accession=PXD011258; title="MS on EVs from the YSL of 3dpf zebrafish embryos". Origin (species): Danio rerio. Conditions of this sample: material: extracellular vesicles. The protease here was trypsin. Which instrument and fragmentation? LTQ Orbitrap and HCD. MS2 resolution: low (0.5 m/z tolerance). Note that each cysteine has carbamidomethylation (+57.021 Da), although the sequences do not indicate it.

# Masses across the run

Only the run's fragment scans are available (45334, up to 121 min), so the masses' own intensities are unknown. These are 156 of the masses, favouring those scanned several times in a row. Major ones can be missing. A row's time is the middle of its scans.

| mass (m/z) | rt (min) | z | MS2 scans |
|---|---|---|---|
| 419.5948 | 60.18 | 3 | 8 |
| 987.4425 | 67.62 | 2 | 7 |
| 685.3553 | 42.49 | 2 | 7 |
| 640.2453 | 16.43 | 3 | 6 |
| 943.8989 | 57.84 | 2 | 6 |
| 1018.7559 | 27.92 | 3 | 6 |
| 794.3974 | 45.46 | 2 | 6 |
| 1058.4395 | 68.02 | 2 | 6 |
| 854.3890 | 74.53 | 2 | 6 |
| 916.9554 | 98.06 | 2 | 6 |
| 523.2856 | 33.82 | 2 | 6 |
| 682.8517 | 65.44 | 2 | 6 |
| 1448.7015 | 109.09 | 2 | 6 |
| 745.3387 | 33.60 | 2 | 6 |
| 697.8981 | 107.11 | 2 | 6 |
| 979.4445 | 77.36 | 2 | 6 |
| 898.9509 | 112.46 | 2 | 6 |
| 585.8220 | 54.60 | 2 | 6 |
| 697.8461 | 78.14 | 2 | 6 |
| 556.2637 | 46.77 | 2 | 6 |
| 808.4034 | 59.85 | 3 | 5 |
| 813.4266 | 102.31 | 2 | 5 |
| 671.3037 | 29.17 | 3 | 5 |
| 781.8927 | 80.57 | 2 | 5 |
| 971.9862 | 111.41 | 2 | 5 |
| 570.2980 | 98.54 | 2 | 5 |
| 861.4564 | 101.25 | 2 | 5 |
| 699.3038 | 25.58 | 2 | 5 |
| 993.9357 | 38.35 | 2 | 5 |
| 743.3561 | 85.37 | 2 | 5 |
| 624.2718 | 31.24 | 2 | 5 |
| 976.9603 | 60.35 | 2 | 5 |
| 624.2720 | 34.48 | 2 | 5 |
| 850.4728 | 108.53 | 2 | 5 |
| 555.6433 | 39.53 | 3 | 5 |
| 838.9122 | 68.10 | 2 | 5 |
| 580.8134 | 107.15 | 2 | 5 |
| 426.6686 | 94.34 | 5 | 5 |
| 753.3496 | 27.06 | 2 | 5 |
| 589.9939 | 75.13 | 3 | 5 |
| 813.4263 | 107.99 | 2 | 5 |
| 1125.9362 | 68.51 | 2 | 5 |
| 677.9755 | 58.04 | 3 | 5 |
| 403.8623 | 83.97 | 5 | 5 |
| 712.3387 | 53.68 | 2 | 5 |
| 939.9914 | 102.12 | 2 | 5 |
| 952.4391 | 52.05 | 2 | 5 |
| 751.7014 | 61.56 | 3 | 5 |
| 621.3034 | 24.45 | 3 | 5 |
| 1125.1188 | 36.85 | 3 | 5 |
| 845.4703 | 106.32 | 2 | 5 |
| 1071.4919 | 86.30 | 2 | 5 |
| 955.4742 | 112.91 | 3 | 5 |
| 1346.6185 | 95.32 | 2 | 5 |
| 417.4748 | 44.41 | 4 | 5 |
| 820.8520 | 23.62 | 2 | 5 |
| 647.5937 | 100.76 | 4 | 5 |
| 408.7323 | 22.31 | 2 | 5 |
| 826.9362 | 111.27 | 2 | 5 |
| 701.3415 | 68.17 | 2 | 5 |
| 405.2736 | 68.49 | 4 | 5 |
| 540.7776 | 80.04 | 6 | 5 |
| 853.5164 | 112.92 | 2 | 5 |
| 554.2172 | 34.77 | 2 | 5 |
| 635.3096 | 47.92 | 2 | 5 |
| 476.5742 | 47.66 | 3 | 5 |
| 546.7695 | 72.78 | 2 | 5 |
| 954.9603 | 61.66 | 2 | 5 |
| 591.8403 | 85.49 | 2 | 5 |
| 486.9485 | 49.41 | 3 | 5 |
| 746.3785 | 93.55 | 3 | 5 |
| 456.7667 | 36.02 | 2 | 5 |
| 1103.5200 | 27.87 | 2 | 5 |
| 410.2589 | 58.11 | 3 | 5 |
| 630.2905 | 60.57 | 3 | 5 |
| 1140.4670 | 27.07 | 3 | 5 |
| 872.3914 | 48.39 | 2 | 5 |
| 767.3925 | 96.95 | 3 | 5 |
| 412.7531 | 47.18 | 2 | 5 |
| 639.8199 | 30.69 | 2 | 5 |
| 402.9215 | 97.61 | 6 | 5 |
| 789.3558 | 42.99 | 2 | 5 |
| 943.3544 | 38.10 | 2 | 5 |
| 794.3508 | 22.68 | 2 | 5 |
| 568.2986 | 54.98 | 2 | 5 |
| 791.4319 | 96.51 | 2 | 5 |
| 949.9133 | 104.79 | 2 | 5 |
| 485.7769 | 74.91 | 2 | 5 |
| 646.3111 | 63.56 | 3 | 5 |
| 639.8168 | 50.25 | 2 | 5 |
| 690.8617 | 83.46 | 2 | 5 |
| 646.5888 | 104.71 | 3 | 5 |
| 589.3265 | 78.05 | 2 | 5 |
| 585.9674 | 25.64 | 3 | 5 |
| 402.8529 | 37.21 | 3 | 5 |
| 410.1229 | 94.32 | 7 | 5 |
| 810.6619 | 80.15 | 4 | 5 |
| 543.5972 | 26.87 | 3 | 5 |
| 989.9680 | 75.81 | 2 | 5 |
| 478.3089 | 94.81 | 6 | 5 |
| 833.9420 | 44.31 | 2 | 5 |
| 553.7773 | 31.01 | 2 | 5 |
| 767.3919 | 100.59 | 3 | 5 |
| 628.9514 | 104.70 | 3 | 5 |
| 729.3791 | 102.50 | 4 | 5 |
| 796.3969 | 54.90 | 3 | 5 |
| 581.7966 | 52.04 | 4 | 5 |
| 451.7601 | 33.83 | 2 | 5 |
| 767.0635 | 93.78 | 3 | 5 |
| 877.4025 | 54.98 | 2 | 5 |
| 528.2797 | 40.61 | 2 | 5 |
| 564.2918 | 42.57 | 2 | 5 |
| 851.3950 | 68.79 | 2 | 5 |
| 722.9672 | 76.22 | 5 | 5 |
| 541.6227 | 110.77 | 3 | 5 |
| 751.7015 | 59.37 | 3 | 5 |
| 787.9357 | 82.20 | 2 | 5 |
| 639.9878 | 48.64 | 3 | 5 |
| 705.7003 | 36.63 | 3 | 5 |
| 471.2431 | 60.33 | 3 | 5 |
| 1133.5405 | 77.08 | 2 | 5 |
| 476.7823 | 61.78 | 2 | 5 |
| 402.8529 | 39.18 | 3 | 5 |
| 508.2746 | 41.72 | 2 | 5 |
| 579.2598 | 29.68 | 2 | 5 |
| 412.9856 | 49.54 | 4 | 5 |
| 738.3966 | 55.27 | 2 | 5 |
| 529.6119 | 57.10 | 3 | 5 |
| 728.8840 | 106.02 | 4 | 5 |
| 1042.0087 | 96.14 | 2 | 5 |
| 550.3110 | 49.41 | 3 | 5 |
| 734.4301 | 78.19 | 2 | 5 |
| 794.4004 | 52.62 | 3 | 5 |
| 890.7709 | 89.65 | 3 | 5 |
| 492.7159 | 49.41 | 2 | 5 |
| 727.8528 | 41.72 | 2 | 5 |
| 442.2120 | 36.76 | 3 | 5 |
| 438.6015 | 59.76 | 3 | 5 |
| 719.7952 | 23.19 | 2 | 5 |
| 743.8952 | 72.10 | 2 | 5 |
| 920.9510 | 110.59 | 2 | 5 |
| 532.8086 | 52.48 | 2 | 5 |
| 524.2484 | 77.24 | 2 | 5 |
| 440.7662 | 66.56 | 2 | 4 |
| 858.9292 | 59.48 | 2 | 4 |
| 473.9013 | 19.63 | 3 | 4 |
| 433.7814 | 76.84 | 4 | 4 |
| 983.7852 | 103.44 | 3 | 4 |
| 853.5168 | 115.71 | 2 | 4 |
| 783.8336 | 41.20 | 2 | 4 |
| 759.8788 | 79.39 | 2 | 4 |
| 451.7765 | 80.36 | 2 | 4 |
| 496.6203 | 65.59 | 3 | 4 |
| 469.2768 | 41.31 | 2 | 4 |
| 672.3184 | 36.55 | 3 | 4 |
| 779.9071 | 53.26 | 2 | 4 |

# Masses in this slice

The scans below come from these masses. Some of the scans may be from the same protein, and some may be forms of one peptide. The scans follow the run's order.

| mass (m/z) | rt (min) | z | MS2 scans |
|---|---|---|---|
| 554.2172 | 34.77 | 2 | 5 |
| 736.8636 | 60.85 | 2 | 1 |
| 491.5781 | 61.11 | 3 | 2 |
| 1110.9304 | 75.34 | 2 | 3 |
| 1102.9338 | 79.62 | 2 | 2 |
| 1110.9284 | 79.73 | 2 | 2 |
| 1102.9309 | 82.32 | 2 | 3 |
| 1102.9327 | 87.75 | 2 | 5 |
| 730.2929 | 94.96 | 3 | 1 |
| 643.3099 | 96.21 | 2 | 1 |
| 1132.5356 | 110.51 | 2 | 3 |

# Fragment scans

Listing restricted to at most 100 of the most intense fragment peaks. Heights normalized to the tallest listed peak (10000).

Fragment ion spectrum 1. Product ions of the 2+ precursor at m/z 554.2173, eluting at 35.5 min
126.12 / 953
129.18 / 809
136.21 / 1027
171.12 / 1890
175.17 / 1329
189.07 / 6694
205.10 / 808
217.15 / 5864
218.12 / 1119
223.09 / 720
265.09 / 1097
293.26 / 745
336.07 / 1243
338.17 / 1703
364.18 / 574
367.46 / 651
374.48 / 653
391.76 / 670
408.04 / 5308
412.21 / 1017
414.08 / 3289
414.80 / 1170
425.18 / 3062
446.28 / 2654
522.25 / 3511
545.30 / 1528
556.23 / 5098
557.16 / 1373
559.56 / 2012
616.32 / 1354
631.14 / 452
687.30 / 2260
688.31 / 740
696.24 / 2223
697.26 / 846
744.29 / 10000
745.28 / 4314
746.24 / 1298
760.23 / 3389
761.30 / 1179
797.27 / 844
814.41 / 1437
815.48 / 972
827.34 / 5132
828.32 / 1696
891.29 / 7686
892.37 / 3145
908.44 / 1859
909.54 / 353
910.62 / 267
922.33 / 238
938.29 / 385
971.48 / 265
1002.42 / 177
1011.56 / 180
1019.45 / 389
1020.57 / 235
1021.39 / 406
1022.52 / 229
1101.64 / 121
Matched peaks:
m/z 136.21: imm(Y)
m/z 175.17: y_1
m/z 189.07: a_2
m/z 217.15: b_2
m/z 336.07: a_3
m/z 338.17: y_2
m/z 364.18: b_3
m/z 425.18: y_3
m/z 446.28: y_7++
m/z 545.30: prec-H2O++
m/z 556.23: y_4
m/z 557.16: y_4 isotope
m/z 687.30: y_5
m/z 688.31: y_5 isotope
m/z 744.29: y_6
m/z 745.28: y_6 isotope
m/z 891.29: y_7
m/z 892.37: y_7 isotope
m/z 1002.42: y_8-H2O
Proposed peptides: {"SEM(ox)GMMSYR": 0.99}
From: Beta-crystallin B1 (crybb1l1, E7F8M1)

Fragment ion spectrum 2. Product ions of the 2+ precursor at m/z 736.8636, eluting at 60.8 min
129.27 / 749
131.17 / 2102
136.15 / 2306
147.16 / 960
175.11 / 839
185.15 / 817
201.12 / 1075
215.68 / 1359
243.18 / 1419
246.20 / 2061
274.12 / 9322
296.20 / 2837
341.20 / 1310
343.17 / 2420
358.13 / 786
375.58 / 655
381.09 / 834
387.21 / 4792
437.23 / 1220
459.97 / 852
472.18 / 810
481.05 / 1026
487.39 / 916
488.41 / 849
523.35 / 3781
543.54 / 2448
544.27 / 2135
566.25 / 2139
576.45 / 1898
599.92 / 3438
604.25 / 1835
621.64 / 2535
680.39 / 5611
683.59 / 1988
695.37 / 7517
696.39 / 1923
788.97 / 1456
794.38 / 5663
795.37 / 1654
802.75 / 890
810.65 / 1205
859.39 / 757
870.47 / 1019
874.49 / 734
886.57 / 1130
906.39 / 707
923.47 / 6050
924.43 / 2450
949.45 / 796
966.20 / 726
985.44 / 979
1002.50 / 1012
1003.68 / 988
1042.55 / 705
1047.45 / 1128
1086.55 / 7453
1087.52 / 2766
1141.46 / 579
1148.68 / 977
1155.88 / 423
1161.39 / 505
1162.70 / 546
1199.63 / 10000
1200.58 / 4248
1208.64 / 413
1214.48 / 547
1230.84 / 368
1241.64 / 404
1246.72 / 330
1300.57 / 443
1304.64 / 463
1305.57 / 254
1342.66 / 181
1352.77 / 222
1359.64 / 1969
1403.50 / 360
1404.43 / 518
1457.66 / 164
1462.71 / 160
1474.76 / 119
Matched peaks:
m/z 136.15: imm(Y)
m/z 175.11: y_1
m/z 246.20: a_2
m/z 274.12: b_2
m/z 343.17: y_3-NH3
m/z 387.21: b_3
m/z 523.35: y_4
m/z 680.39: y_11++
m/z 695.37: y_6
m/z 696.39: y_6 isotope
m/z 794.38: y_7
m/z 795.37: y_7 isotope
m/z 906.39: y_8-NH3
m/z 923.47: y_8
m/z 924.43: y_8 isotope
m/z 1086.55: y_9
m/z 1087.52: y_9 isotope
m/z 1199.63: y_10
m/z 1200.58: y_10 isotope
m/z 1241.64: b_10
m/z 1342.66: y_11-NH3
m/z 1359.64: y_11
Proposed peptides: {"ICLYEVGDYKGR": 0.99}
From: Beta-crystallin B1 (crybb1l1, E7F8M1)

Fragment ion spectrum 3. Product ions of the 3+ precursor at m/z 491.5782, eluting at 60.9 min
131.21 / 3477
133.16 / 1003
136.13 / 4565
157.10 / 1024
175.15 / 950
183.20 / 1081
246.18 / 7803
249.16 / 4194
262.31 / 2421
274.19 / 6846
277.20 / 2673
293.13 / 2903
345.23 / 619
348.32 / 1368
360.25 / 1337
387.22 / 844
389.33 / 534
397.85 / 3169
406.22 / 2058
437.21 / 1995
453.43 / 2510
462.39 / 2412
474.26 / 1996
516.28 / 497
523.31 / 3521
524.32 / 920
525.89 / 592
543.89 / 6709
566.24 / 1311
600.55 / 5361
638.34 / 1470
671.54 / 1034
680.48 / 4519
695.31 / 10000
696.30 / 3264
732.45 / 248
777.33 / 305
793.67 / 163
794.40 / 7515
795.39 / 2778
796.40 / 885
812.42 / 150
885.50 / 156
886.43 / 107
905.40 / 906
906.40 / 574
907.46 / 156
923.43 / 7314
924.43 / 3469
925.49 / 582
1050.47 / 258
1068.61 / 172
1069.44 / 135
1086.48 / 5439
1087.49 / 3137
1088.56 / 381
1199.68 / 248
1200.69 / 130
The same neutral mass as scan 2, at another charge and at about the same time. The peaks in common include scan 2's y_1, y_4, y_6, y_7, y_8, y_9, y_10 and y_11++.
Matched peaks:
m/z 136.13: imm(Y)
m/z 157.10: y_1-H2O
m/z 175.15: y_1
m/z 246.18: a_2
m/z 262.31: y_4++
m/z 274.19: b_2
m/z 348.32: y_6++
m/z 360.25: y_3
m/z 387.22: b_3
m/z 397.85: y_7++
m/z 453.43: y_8-H2O++
m/z 462.39: y_8++
m/z 523.31: y_4
m/z 524.32: y_4 isotope
m/z 543.89: y_9++
m/z 600.55: y_10++
m/z 638.34: y_5
m/z 671.54: y_11-H2O++
m/z 680.48: y_11++
m/z 695.31: y_6
m/z 696.30: y_6 isotope
m/z 777.33: y_7-NH3
m/z 794.40: y_7
m/z 795.39: y_7 isotope
m/z 905.40: y_8-H2O
m/z 923.43: y_8
m/z 924.43: y_8 isotope
m/z 1086.48: y_9
m/z 1087.49: y_9 isotope
m/z 1199.68: y_10
m/z 1200.69: y_10 isotope
Proposed peptides: {"ICLYEVGDYKGR": 0.99}
From: Beta-crystallin B1 (crybb1l1, E7F8M1)

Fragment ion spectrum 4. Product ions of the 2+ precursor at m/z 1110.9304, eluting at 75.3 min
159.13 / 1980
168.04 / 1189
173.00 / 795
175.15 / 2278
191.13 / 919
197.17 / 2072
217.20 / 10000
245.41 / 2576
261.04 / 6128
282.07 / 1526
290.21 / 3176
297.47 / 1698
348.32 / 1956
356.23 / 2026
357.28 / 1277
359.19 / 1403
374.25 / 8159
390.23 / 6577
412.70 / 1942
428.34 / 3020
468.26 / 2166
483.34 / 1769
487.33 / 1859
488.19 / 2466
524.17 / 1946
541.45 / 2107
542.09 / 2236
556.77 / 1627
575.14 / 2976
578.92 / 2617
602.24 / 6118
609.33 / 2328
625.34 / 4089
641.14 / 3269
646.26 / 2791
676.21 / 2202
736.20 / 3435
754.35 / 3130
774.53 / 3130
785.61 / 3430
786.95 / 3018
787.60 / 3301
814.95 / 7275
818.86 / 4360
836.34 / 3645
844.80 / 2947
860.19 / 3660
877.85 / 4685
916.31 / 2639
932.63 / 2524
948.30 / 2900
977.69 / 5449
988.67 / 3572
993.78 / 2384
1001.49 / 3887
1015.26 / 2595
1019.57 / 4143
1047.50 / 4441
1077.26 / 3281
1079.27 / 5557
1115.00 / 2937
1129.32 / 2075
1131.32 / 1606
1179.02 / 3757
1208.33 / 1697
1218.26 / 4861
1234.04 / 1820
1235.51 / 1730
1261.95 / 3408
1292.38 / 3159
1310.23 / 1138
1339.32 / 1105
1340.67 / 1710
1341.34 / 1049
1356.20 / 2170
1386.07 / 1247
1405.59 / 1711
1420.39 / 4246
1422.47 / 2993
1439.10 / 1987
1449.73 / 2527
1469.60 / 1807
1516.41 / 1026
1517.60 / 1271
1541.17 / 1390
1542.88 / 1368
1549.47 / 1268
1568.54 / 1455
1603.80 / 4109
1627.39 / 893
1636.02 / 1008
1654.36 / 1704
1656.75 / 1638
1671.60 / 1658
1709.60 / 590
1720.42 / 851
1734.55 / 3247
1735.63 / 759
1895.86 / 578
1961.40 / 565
Matched peaks:
m/z 175.15: y_1
m/z 217.20: a_2
m/z 290.21: y_2
m/z 356.23: b_3-H2O
m/z 374.25: b_3
m/z 487.33: b_4
m/z 641.14: y_5
m/z 916.31: y_7
m/z 1015.26: y_8
m/z 1129.32: y_9
m/z 1420.39: y_11
m/z 1549.47: y_12
m/z 1709.60: b_14-H2O
m/z 1734.55: y_14
m/z 1735.63: y_14 isotope
Proposed peptides: {"MIEINAECMNVCDM(ox)GM(ox)DR": 0.99}
From: Beta-crystallin B1 (crybb1l1, E7F8M1)

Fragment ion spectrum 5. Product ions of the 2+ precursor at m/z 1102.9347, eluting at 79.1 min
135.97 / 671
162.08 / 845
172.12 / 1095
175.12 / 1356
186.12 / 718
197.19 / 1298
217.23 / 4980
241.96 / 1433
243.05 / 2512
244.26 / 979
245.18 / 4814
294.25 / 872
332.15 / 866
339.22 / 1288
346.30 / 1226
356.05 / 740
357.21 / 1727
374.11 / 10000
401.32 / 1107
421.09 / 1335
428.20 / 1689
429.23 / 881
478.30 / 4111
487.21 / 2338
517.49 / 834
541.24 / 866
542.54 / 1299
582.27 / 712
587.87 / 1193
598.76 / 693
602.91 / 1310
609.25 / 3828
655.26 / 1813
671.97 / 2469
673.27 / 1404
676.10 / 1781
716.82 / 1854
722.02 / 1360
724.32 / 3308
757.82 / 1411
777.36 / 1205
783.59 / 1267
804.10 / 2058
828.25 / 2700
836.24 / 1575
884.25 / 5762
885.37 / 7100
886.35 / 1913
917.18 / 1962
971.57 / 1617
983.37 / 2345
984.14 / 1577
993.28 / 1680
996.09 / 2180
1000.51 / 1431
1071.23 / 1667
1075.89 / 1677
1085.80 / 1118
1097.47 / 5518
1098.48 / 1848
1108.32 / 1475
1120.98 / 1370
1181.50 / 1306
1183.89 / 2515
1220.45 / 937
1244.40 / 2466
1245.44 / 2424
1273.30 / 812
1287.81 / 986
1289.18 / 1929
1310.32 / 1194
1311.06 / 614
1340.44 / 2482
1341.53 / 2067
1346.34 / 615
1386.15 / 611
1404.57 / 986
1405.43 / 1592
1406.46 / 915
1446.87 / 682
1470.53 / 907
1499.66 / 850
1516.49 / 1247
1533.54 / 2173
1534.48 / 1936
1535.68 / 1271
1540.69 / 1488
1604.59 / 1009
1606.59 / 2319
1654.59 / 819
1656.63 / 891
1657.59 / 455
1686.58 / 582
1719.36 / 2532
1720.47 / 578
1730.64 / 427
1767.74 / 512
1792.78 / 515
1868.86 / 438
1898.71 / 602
Relative to scan 4, the neutral mass is about 15.99 Da lighter. The peaks in common include scan 4's b_3, b_4 and y_1. Moved by the same mass: scan 4's y_11 to 1404.57, y_12 to 1533.54.
Matched peaks:
m/z 175.12: y_1
m/z 217.23: a_2
m/z 245.18: b_2
m/z 346.30: a_3
m/z 356.05: b_3-H2O
m/z 374.11: b_3
m/z 421.09: y_3
m/z 478.30: y_4
m/z 487.21: b_4
m/z 609.25: y_5
m/z 655.26: b_6-NH3
m/z 724.32: y_6
m/z 884.25: y_7
m/z 983.37: y_8
m/z 1097.47: y_9
m/z 1098.48: y_9 isotope
m/z 1108.32: b_9
m/z 1244.40: y_10
m/z 1245.44: y_10 isotope
m/z 1404.57: y_11
m/z 1516.49: y_12-NH3
m/z 1533.54: y_12
m/z 1534.48: y_12 isotope
m/z 1604.59: y_13
m/z 1767.74: b_15-NH3
m/z 1898.71: b_16-NH3
Proposed peptides: {"MIEINAECM(ox)NVCDMGMDR": 0.99}
From: Beta-crystallin B1 (crybb1l1, E7F8M1)

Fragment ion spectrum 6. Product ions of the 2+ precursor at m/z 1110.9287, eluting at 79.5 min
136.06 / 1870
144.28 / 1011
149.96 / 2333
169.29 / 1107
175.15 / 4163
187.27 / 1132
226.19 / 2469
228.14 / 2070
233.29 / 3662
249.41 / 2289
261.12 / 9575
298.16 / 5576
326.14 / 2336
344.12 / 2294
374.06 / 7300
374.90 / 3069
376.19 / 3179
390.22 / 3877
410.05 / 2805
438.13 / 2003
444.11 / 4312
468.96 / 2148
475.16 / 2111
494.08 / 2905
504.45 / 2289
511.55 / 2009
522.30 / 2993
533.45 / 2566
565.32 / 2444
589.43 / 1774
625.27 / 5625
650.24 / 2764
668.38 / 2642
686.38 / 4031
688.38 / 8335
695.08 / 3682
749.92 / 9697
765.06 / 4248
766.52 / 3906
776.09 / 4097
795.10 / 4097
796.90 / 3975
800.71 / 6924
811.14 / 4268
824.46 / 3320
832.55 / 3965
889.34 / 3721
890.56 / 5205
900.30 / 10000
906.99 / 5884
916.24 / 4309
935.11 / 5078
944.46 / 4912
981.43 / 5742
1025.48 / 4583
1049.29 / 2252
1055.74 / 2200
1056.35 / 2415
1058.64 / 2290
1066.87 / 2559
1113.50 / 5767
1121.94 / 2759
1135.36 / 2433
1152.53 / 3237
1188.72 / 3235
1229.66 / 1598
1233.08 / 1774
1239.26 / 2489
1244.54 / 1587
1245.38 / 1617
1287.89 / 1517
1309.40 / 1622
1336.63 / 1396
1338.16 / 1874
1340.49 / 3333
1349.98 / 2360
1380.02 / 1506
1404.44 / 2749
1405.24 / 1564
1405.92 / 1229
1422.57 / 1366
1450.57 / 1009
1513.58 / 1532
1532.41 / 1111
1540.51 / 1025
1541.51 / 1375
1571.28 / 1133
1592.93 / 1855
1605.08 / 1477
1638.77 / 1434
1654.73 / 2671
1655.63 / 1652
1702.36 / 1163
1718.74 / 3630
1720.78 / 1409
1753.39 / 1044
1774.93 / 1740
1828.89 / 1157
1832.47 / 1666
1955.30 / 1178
Compared with scan 5, the neutral mass is about 15.99 Da heavier. The peaks in common include scan 5's y_1, y_10 and y_11. Moved by the same mass: scan 5's b_2 to 261.12, b_3 to 390.22, y_4 to 494.08, y_5 to 625.27, y_7 to 900.30.
Matched peaks:
m/z 175.15: y_1
m/z 233.29: a_2
m/z 261.12: b_2
m/z 390.22: b_3
m/z 494.08: y_4
m/z 625.27: y_5
m/z 688.38: b_6
m/z 900.30: y_7
m/z 916.24: y_15++
m/z 1113.50: y_9
m/z 1244.54: y_10
m/z 1404.44: y_11
m/z 1718.74: y_14
Proposed peptides: {"M(ox)IEINAECMNVCDMGM(ox)DR": 0.90, "M(ox)IEINAECMNVCDM(ox)GMDR": 0.10}
From: Beta-crystallin B1 (crybb1l1, E7F8M1)

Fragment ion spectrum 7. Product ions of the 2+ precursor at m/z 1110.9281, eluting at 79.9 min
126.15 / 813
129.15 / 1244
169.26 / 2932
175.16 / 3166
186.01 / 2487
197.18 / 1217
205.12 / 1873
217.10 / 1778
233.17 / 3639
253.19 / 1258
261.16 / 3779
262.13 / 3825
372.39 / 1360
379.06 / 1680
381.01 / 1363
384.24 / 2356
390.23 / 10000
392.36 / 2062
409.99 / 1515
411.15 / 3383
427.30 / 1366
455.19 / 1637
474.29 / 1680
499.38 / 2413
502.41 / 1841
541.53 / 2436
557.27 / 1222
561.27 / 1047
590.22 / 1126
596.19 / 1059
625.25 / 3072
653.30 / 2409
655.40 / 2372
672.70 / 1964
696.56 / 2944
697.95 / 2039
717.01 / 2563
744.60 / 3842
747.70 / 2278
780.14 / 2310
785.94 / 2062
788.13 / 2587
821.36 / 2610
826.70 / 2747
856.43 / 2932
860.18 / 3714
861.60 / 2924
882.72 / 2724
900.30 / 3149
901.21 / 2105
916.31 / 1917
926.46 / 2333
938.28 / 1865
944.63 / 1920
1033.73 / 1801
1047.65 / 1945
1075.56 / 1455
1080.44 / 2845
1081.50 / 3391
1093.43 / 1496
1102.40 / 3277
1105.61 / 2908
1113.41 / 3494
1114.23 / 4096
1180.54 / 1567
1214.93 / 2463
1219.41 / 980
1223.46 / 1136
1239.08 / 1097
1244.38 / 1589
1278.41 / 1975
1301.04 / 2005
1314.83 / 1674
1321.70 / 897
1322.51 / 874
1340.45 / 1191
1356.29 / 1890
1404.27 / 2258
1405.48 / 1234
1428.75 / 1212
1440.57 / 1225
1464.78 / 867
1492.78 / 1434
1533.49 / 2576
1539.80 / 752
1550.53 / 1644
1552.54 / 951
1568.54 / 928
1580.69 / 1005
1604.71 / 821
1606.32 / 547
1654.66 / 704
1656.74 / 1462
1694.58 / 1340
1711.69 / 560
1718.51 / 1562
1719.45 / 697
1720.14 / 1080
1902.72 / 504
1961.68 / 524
The same precursor as scan 6 and at about the same time. A modification may sit on another residue here, which would move the fragments between the two sites. The peaks in common include scan 6's b_3, y_1, y_5, y_7, y_9, y_10, y_14 and y_15++.
Matched peaks:
m/z 175.16: y_1
m/z 233.17: a_2
m/z 261.16: b_2
m/z 390.23: b_3
m/z 557.27: y_9++
m/z 625.25: y_5
m/z 860.18: y_14++
m/z 900.30: y_7
m/z 901.21: y_7 isotope
m/z 916.31: y_15++
m/z 1080.44: a_9
m/z 1102.40: prec-H2O++
m/z 1113.41: y_9
m/z 1244.38: y_10
m/z 1321.70: b_11
m/z 1322.51: b_11 isotope
m/z 1533.49: y_12
m/z 1604.71: y_13
m/z 1718.51: y_14
m/z 1719.45: y_14 isotope
Proposed peptides: {"M(ox)IEINAECMNVCDM(ox)GMDR": 0.50, "M(ox)IEINAECMNVCDMGM(ox)DR": 0.45}
From: Beta-crystallin B1 (crybb1l1, E7F8M1)

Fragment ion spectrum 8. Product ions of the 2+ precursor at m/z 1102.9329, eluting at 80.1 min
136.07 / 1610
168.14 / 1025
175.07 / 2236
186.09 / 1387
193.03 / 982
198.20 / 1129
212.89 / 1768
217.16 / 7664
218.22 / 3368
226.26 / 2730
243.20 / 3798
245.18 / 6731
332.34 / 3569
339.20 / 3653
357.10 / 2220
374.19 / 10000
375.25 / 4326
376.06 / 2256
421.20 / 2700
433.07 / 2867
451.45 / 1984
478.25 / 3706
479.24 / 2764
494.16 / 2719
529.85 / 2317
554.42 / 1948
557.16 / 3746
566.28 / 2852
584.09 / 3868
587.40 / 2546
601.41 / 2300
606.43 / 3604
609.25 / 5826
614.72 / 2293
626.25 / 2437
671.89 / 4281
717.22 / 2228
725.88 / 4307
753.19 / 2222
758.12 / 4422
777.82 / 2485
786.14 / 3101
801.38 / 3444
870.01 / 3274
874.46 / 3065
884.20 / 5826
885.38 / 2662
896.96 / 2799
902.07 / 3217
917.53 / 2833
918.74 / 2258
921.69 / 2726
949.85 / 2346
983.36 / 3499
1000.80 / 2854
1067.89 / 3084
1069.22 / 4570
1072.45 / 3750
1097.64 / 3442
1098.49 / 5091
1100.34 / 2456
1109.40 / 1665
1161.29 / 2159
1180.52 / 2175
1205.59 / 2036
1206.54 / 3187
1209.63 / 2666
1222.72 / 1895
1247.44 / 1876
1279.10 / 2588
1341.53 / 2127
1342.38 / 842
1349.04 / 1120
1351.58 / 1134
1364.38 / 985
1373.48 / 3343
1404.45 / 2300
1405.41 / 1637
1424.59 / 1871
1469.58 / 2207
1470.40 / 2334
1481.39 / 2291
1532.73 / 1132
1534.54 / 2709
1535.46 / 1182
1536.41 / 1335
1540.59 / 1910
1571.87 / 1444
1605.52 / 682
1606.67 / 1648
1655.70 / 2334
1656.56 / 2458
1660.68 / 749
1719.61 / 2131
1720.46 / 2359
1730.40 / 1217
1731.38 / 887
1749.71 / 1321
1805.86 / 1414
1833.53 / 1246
Same precursor as scan 5. The peaks in common include scan 5's b_3, y_1, y_3, y_4, y_5, y_7, y_8 and y_11.
Matched peaks:
m/z 175.07: y_1
m/z 217.16: a_2
m/z 245.18: b_2
m/z 374.19: b_3
m/z 421.20: y_3
m/z 478.25: y_4
m/z 601.41: b_5
m/z 609.25: y_5
m/z 801.38: b_7
m/z 884.20: y_7
m/z 885.38: y_7 isotope
m/z 983.36: y_8
m/z 1404.45: y_11
m/z 1405.41: y_11 isotope
Proposed peptides: {"MIEINAECM(ox)NVCDMGMDR": 0.99}
From: Beta-crystallin B1 (crybb1l1, E7F8M1)

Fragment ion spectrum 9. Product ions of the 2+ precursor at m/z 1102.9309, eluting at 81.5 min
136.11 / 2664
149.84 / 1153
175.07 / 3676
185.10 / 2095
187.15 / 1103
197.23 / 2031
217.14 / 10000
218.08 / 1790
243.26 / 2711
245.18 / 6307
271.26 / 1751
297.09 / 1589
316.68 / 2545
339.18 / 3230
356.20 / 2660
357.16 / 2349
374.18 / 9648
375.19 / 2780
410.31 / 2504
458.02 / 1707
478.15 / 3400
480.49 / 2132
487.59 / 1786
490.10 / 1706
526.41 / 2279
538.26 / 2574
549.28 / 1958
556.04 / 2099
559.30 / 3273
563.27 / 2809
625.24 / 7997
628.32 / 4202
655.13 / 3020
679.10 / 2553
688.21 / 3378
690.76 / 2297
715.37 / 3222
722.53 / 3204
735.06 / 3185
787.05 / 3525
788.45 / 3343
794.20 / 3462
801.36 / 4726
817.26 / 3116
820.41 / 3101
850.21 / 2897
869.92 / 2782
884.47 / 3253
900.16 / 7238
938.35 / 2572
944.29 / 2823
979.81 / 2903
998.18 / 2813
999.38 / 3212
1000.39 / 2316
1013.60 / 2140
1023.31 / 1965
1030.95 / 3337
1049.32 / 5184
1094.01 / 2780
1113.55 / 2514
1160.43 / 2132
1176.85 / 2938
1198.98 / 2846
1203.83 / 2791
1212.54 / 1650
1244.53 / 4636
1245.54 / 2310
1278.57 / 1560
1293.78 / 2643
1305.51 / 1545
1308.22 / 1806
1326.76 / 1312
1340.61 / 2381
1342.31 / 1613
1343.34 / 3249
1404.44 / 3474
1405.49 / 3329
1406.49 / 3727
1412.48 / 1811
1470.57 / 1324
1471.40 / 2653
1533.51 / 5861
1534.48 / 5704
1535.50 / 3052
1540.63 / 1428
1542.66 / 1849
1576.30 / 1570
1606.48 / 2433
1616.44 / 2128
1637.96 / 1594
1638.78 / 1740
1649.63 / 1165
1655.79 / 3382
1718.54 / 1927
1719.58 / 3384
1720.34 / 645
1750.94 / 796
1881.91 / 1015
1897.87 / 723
The same precursor as scan 8. A modification may sit on another residue here, which would move the fragments between the two sites. The peaks in common include that scan's b_2, b_3, b_7, y_1, y_4 and y_11.
Matched peaks:
m/z 175.07: y_1
m/z 217.14: a_2
m/z 245.18: b_2
m/z 356.20: b_3-H2O
m/z 374.18: b_3
m/z 375.19: b_3 isotope
m/z 478.15: y_4
m/z 625.24: y_5
m/z 801.36: b_7
m/z 900.16: y_7
m/z 944.29: b_8-NH3
m/z 999.38: y_8
m/z 1000.39: y_8 isotope
m/z 1094.01: prec-H2O++
m/z 1244.53: y_10
m/z 1245.54: y_10 isotope
m/z 1305.51: b_11
m/z 1404.44: y_11
m/z 1405.49: y_11 isotope
m/z 1533.51: y_12
m/z 1534.48: y_12 isotope
m/z 1718.54: y_14
m/z 1897.87: b_16-H2O
Proposed peptides: {"MIEINAECMNVCDM(ox)GMDR": 0.90, "MIEINAECMNVCDMGM(ox)DR": 0.05}
From: Beta-crystallin B1 (crybb1l1, E7F8M1)

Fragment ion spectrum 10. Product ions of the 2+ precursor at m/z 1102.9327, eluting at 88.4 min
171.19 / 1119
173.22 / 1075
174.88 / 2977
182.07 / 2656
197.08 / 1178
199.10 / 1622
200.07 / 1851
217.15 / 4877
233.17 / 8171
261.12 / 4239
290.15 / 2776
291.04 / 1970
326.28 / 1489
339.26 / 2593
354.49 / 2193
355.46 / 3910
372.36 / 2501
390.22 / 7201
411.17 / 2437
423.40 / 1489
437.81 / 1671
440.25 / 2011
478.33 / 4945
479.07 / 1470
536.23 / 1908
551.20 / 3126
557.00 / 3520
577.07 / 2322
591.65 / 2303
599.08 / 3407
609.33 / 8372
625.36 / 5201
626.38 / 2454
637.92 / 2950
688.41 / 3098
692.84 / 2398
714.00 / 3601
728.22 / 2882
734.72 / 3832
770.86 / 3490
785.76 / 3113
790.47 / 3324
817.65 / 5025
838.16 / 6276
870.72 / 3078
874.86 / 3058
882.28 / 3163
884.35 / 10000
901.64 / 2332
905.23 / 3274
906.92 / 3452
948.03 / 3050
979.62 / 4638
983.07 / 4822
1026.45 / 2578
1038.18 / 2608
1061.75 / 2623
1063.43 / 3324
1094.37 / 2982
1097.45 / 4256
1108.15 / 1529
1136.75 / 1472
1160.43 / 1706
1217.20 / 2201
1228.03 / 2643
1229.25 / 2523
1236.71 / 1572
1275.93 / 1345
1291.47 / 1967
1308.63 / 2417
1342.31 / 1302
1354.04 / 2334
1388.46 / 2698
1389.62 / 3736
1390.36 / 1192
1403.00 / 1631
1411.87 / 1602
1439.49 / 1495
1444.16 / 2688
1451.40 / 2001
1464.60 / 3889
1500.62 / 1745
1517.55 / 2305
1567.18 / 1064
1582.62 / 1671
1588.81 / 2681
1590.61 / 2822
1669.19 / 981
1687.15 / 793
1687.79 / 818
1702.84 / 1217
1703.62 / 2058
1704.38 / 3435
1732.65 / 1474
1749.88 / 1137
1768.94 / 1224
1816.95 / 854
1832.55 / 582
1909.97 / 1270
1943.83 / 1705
The same precursor as scan 8, but 8 min later. A modification may sit on another residue here, which would move the fragments between the two sites. The peaks in common include that scan's y_4, y_5 and y_7.
Matched peaks:
m/z 233.17: a_2
m/z 261.12: b_2
m/z 290.15: y_2
m/z 390.22: b_3
m/z 478.33: y_4
m/z 609.33: y_5
m/z 688.41: b_6
m/z 884.35: y_7
m/z 1097.45: y_9
m/z 1388.46: y_11
m/z 1464.60: b_12-NH3
m/z 1517.55: y_12
Proposed peptides: {"M(ox)IEINAECMNVCDMGMDR": 0.99}
From: Beta-crystallin B1 (crybb1l1, E7F8M1)

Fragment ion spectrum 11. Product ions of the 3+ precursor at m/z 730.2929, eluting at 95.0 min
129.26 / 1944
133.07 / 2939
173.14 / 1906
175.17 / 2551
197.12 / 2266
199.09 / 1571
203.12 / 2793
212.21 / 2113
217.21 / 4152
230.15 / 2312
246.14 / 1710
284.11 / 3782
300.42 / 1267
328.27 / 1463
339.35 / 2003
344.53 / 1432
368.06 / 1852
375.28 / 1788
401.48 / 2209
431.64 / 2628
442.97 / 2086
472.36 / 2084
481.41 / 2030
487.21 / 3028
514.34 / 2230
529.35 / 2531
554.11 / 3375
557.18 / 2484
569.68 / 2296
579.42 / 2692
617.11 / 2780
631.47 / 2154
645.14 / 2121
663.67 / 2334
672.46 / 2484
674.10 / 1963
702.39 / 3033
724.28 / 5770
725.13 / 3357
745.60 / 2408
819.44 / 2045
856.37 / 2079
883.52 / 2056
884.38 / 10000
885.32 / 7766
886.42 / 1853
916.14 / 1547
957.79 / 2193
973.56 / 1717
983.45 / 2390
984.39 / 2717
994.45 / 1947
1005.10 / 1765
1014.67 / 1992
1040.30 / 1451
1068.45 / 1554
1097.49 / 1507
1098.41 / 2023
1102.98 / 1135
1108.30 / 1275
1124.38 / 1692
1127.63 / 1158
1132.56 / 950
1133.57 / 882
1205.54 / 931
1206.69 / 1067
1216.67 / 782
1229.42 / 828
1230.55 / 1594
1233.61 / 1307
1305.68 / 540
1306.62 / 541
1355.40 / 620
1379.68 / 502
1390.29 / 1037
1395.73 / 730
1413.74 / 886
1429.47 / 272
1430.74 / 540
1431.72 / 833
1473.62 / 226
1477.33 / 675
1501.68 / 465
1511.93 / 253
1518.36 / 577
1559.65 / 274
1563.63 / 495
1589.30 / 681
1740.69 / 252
Relative to scan 9, the neutral mass is about 15.99 Da lighter. Shared peaks include scan 9's b_11 and y_1. Moved by the same mass: that scan's y_7 to 884.38, y_8 to 983.45.
Matched peaks:
m/z 175.17: y_1
m/z 217.21: a_2
m/z 442.97: y_7++
m/z 481.41: b_8++
m/z 487.21: b_4
m/z 672.46: b_6
m/z 724.28: y_6
m/z 725.13: y_6 isotope
m/z 856.37: b_14++
m/z 884.38: y_7
m/z 983.45: y_8
m/z 1097.49: y_9
m/z 1206.69: b_10
m/z 1305.68: b_11
m/z 1306.62: b_11 isotope
m/z 1563.63: b_13-NH3
Proposed peptides: {"MIEINAECMNVCDMGMDR": 0.90}
From: Beta-crystallin B1 (crybb1l1, E7F8M1)

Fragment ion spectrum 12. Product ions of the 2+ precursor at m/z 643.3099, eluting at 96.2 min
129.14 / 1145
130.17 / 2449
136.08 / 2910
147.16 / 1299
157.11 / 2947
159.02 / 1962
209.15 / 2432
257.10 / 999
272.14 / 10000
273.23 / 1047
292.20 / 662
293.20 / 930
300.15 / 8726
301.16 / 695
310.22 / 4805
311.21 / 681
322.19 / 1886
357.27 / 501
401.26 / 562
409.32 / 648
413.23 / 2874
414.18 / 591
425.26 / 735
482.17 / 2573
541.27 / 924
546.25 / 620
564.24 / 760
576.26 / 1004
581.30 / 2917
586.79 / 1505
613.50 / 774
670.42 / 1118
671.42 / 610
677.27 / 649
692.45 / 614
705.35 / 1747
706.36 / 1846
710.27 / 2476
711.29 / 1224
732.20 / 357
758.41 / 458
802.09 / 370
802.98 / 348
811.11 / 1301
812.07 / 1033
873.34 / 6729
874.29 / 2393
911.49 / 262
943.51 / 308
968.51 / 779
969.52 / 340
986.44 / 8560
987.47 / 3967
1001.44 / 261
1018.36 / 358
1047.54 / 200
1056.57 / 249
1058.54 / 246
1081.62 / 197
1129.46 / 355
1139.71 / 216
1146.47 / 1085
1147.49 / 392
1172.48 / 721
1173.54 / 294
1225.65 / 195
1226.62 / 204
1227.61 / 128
Matched peaks:
m/z 129.14: y_1-H2O
m/z 130.17: y_1-NH3
m/z 136.08: imm(Y)
m/z 147.16: y_1
m/z 272.14: a_2
m/z 292.20: y_2-H2O
m/z 293.20: y_2-NH3
m/z 300.15: b_2
m/z 310.22: y_2
m/z 413.23: b_3
m/z 414.18: b_3 isotope
m/z 425.26: y_3
m/z 482.17: y_4
m/z 564.24: y_5-NH3
m/z 576.26: b_4
m/z 581.30: y_5
m/z 677.27: a_5
m/z 692.45: y_6-H2O
m/z 705.35: b_5
m/z 710.27: y_6
m/z 711.29: y_6 isotope
m/z 873.34: y_7
m/z 874.29: y_7 isotope
m/z 968.51: y_8-H2O
m/z 986.44: y_8
m/z 987.47: y_8 isotope
m/z 1129.46: y_9-NH3
m/z 1146.47: y_9
m/z 1147.49: y_9 isotope
Proposed peptides: {"(+26)-ICLYEVGDYK": 0.90}
From: Beta-crystallin B1 (crybb1l1, E7F8M1)

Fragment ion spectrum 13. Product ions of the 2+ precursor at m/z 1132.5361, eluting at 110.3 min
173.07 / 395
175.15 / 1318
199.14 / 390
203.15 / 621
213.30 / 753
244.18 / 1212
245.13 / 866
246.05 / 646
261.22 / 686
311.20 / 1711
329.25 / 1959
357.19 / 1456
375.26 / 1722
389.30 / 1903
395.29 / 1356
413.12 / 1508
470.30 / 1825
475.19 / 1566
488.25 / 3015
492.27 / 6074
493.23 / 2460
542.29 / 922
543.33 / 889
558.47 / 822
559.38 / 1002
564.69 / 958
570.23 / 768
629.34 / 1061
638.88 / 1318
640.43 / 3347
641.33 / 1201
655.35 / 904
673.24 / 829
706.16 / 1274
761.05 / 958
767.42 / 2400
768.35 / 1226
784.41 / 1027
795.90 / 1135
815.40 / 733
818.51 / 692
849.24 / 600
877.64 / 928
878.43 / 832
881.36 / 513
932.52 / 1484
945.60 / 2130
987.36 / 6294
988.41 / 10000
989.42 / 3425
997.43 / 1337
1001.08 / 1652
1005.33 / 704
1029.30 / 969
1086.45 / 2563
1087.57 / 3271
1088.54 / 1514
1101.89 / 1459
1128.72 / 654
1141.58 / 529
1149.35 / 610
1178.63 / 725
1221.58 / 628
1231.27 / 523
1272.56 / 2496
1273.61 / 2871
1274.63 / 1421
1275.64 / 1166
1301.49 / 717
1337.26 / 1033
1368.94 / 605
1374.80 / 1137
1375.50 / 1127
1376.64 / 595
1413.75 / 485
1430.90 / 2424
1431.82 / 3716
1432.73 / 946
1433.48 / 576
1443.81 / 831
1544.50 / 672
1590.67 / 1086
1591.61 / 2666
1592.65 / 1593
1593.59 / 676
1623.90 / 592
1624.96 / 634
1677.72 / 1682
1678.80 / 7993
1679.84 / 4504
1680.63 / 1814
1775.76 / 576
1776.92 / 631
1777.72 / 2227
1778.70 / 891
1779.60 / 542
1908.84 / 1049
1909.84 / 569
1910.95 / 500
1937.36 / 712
Matched peaks:
m/z 175.15: y_1
m/z 244.18: b_3
m/z 329.25: a_4
m/z 357.19: b_4
m/z 395.29: y_3
m/z 470.30: b_5-H2O
m/z 475.19: y_4-NH3
m/z 488.25: b_5
m/z 492.27: y_4
m/z 493.23: y_4 isotope
m/z 559.38: a_6
m/z 767.42: y_6
m/z 768.35: y_6 isotope
m/z 795.90: y_13++
m/z 945.60: y_16-H2O++
m/z 987.36: y_8
m/z 1086.45: y_9
m/z 1178.63: b_11
m/z 1272.56: y_10
m/z 1413.75: y_12-NH3
m/z 1590.67: y_13
m/z 1677.72: y_14
m/z 1908.84: b_18-H2O
Proposed peptides: {"VGSIMVSCGTWVGYQFPGYR": 0.99}
From: Beta-crystallin B1 (crybb1l1, E7F8M1)

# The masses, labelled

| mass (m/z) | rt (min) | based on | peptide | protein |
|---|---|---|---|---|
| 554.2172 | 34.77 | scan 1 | SEM(ox)GMMSYR | crybb1l1 |
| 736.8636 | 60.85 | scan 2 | ICLYEVGDYKGR | crybb1l1 |
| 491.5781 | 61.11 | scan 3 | ICLYEVGDYKGR | crybb1l1 |
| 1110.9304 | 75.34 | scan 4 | MIEINAECMNVCDM(ox)GM(ox)DR | crybb1l1 |
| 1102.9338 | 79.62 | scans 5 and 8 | MIEINAECM(ox)NVCDMGMDR | crybb1l1 |
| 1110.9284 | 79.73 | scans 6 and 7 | M(ox)IEINAECMNVCDMGM(ox)DR (site uncertain) | crybb1l1 |
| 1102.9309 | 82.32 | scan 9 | MIEINAECMNVCDM(ox)GMDR (site uncertain) | crybb1l1 |
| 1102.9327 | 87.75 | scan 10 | M(ox)IEINAECMNVCDMGMDR | crybb1l1 |
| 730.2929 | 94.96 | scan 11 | MIEINAECMNVCDMGMDR | crybb1l1 |
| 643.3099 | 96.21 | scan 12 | (+26)-ICLYEVGDYK | crybb1l1 |
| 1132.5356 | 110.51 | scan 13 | VGSIMVSCGTWVGYQFPGYR | crybb1l1 |

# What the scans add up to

- Scans 1, 2, 3, 4, 5, 6, 7, 8, 9, 10, 11, 12 and 13: 5 peptides of Beta-crystallin B1 (crybb1l1, E7F8M1). These scans cover residues 23-31, 44-61, 122-133 and 154-173 of its 219 residues.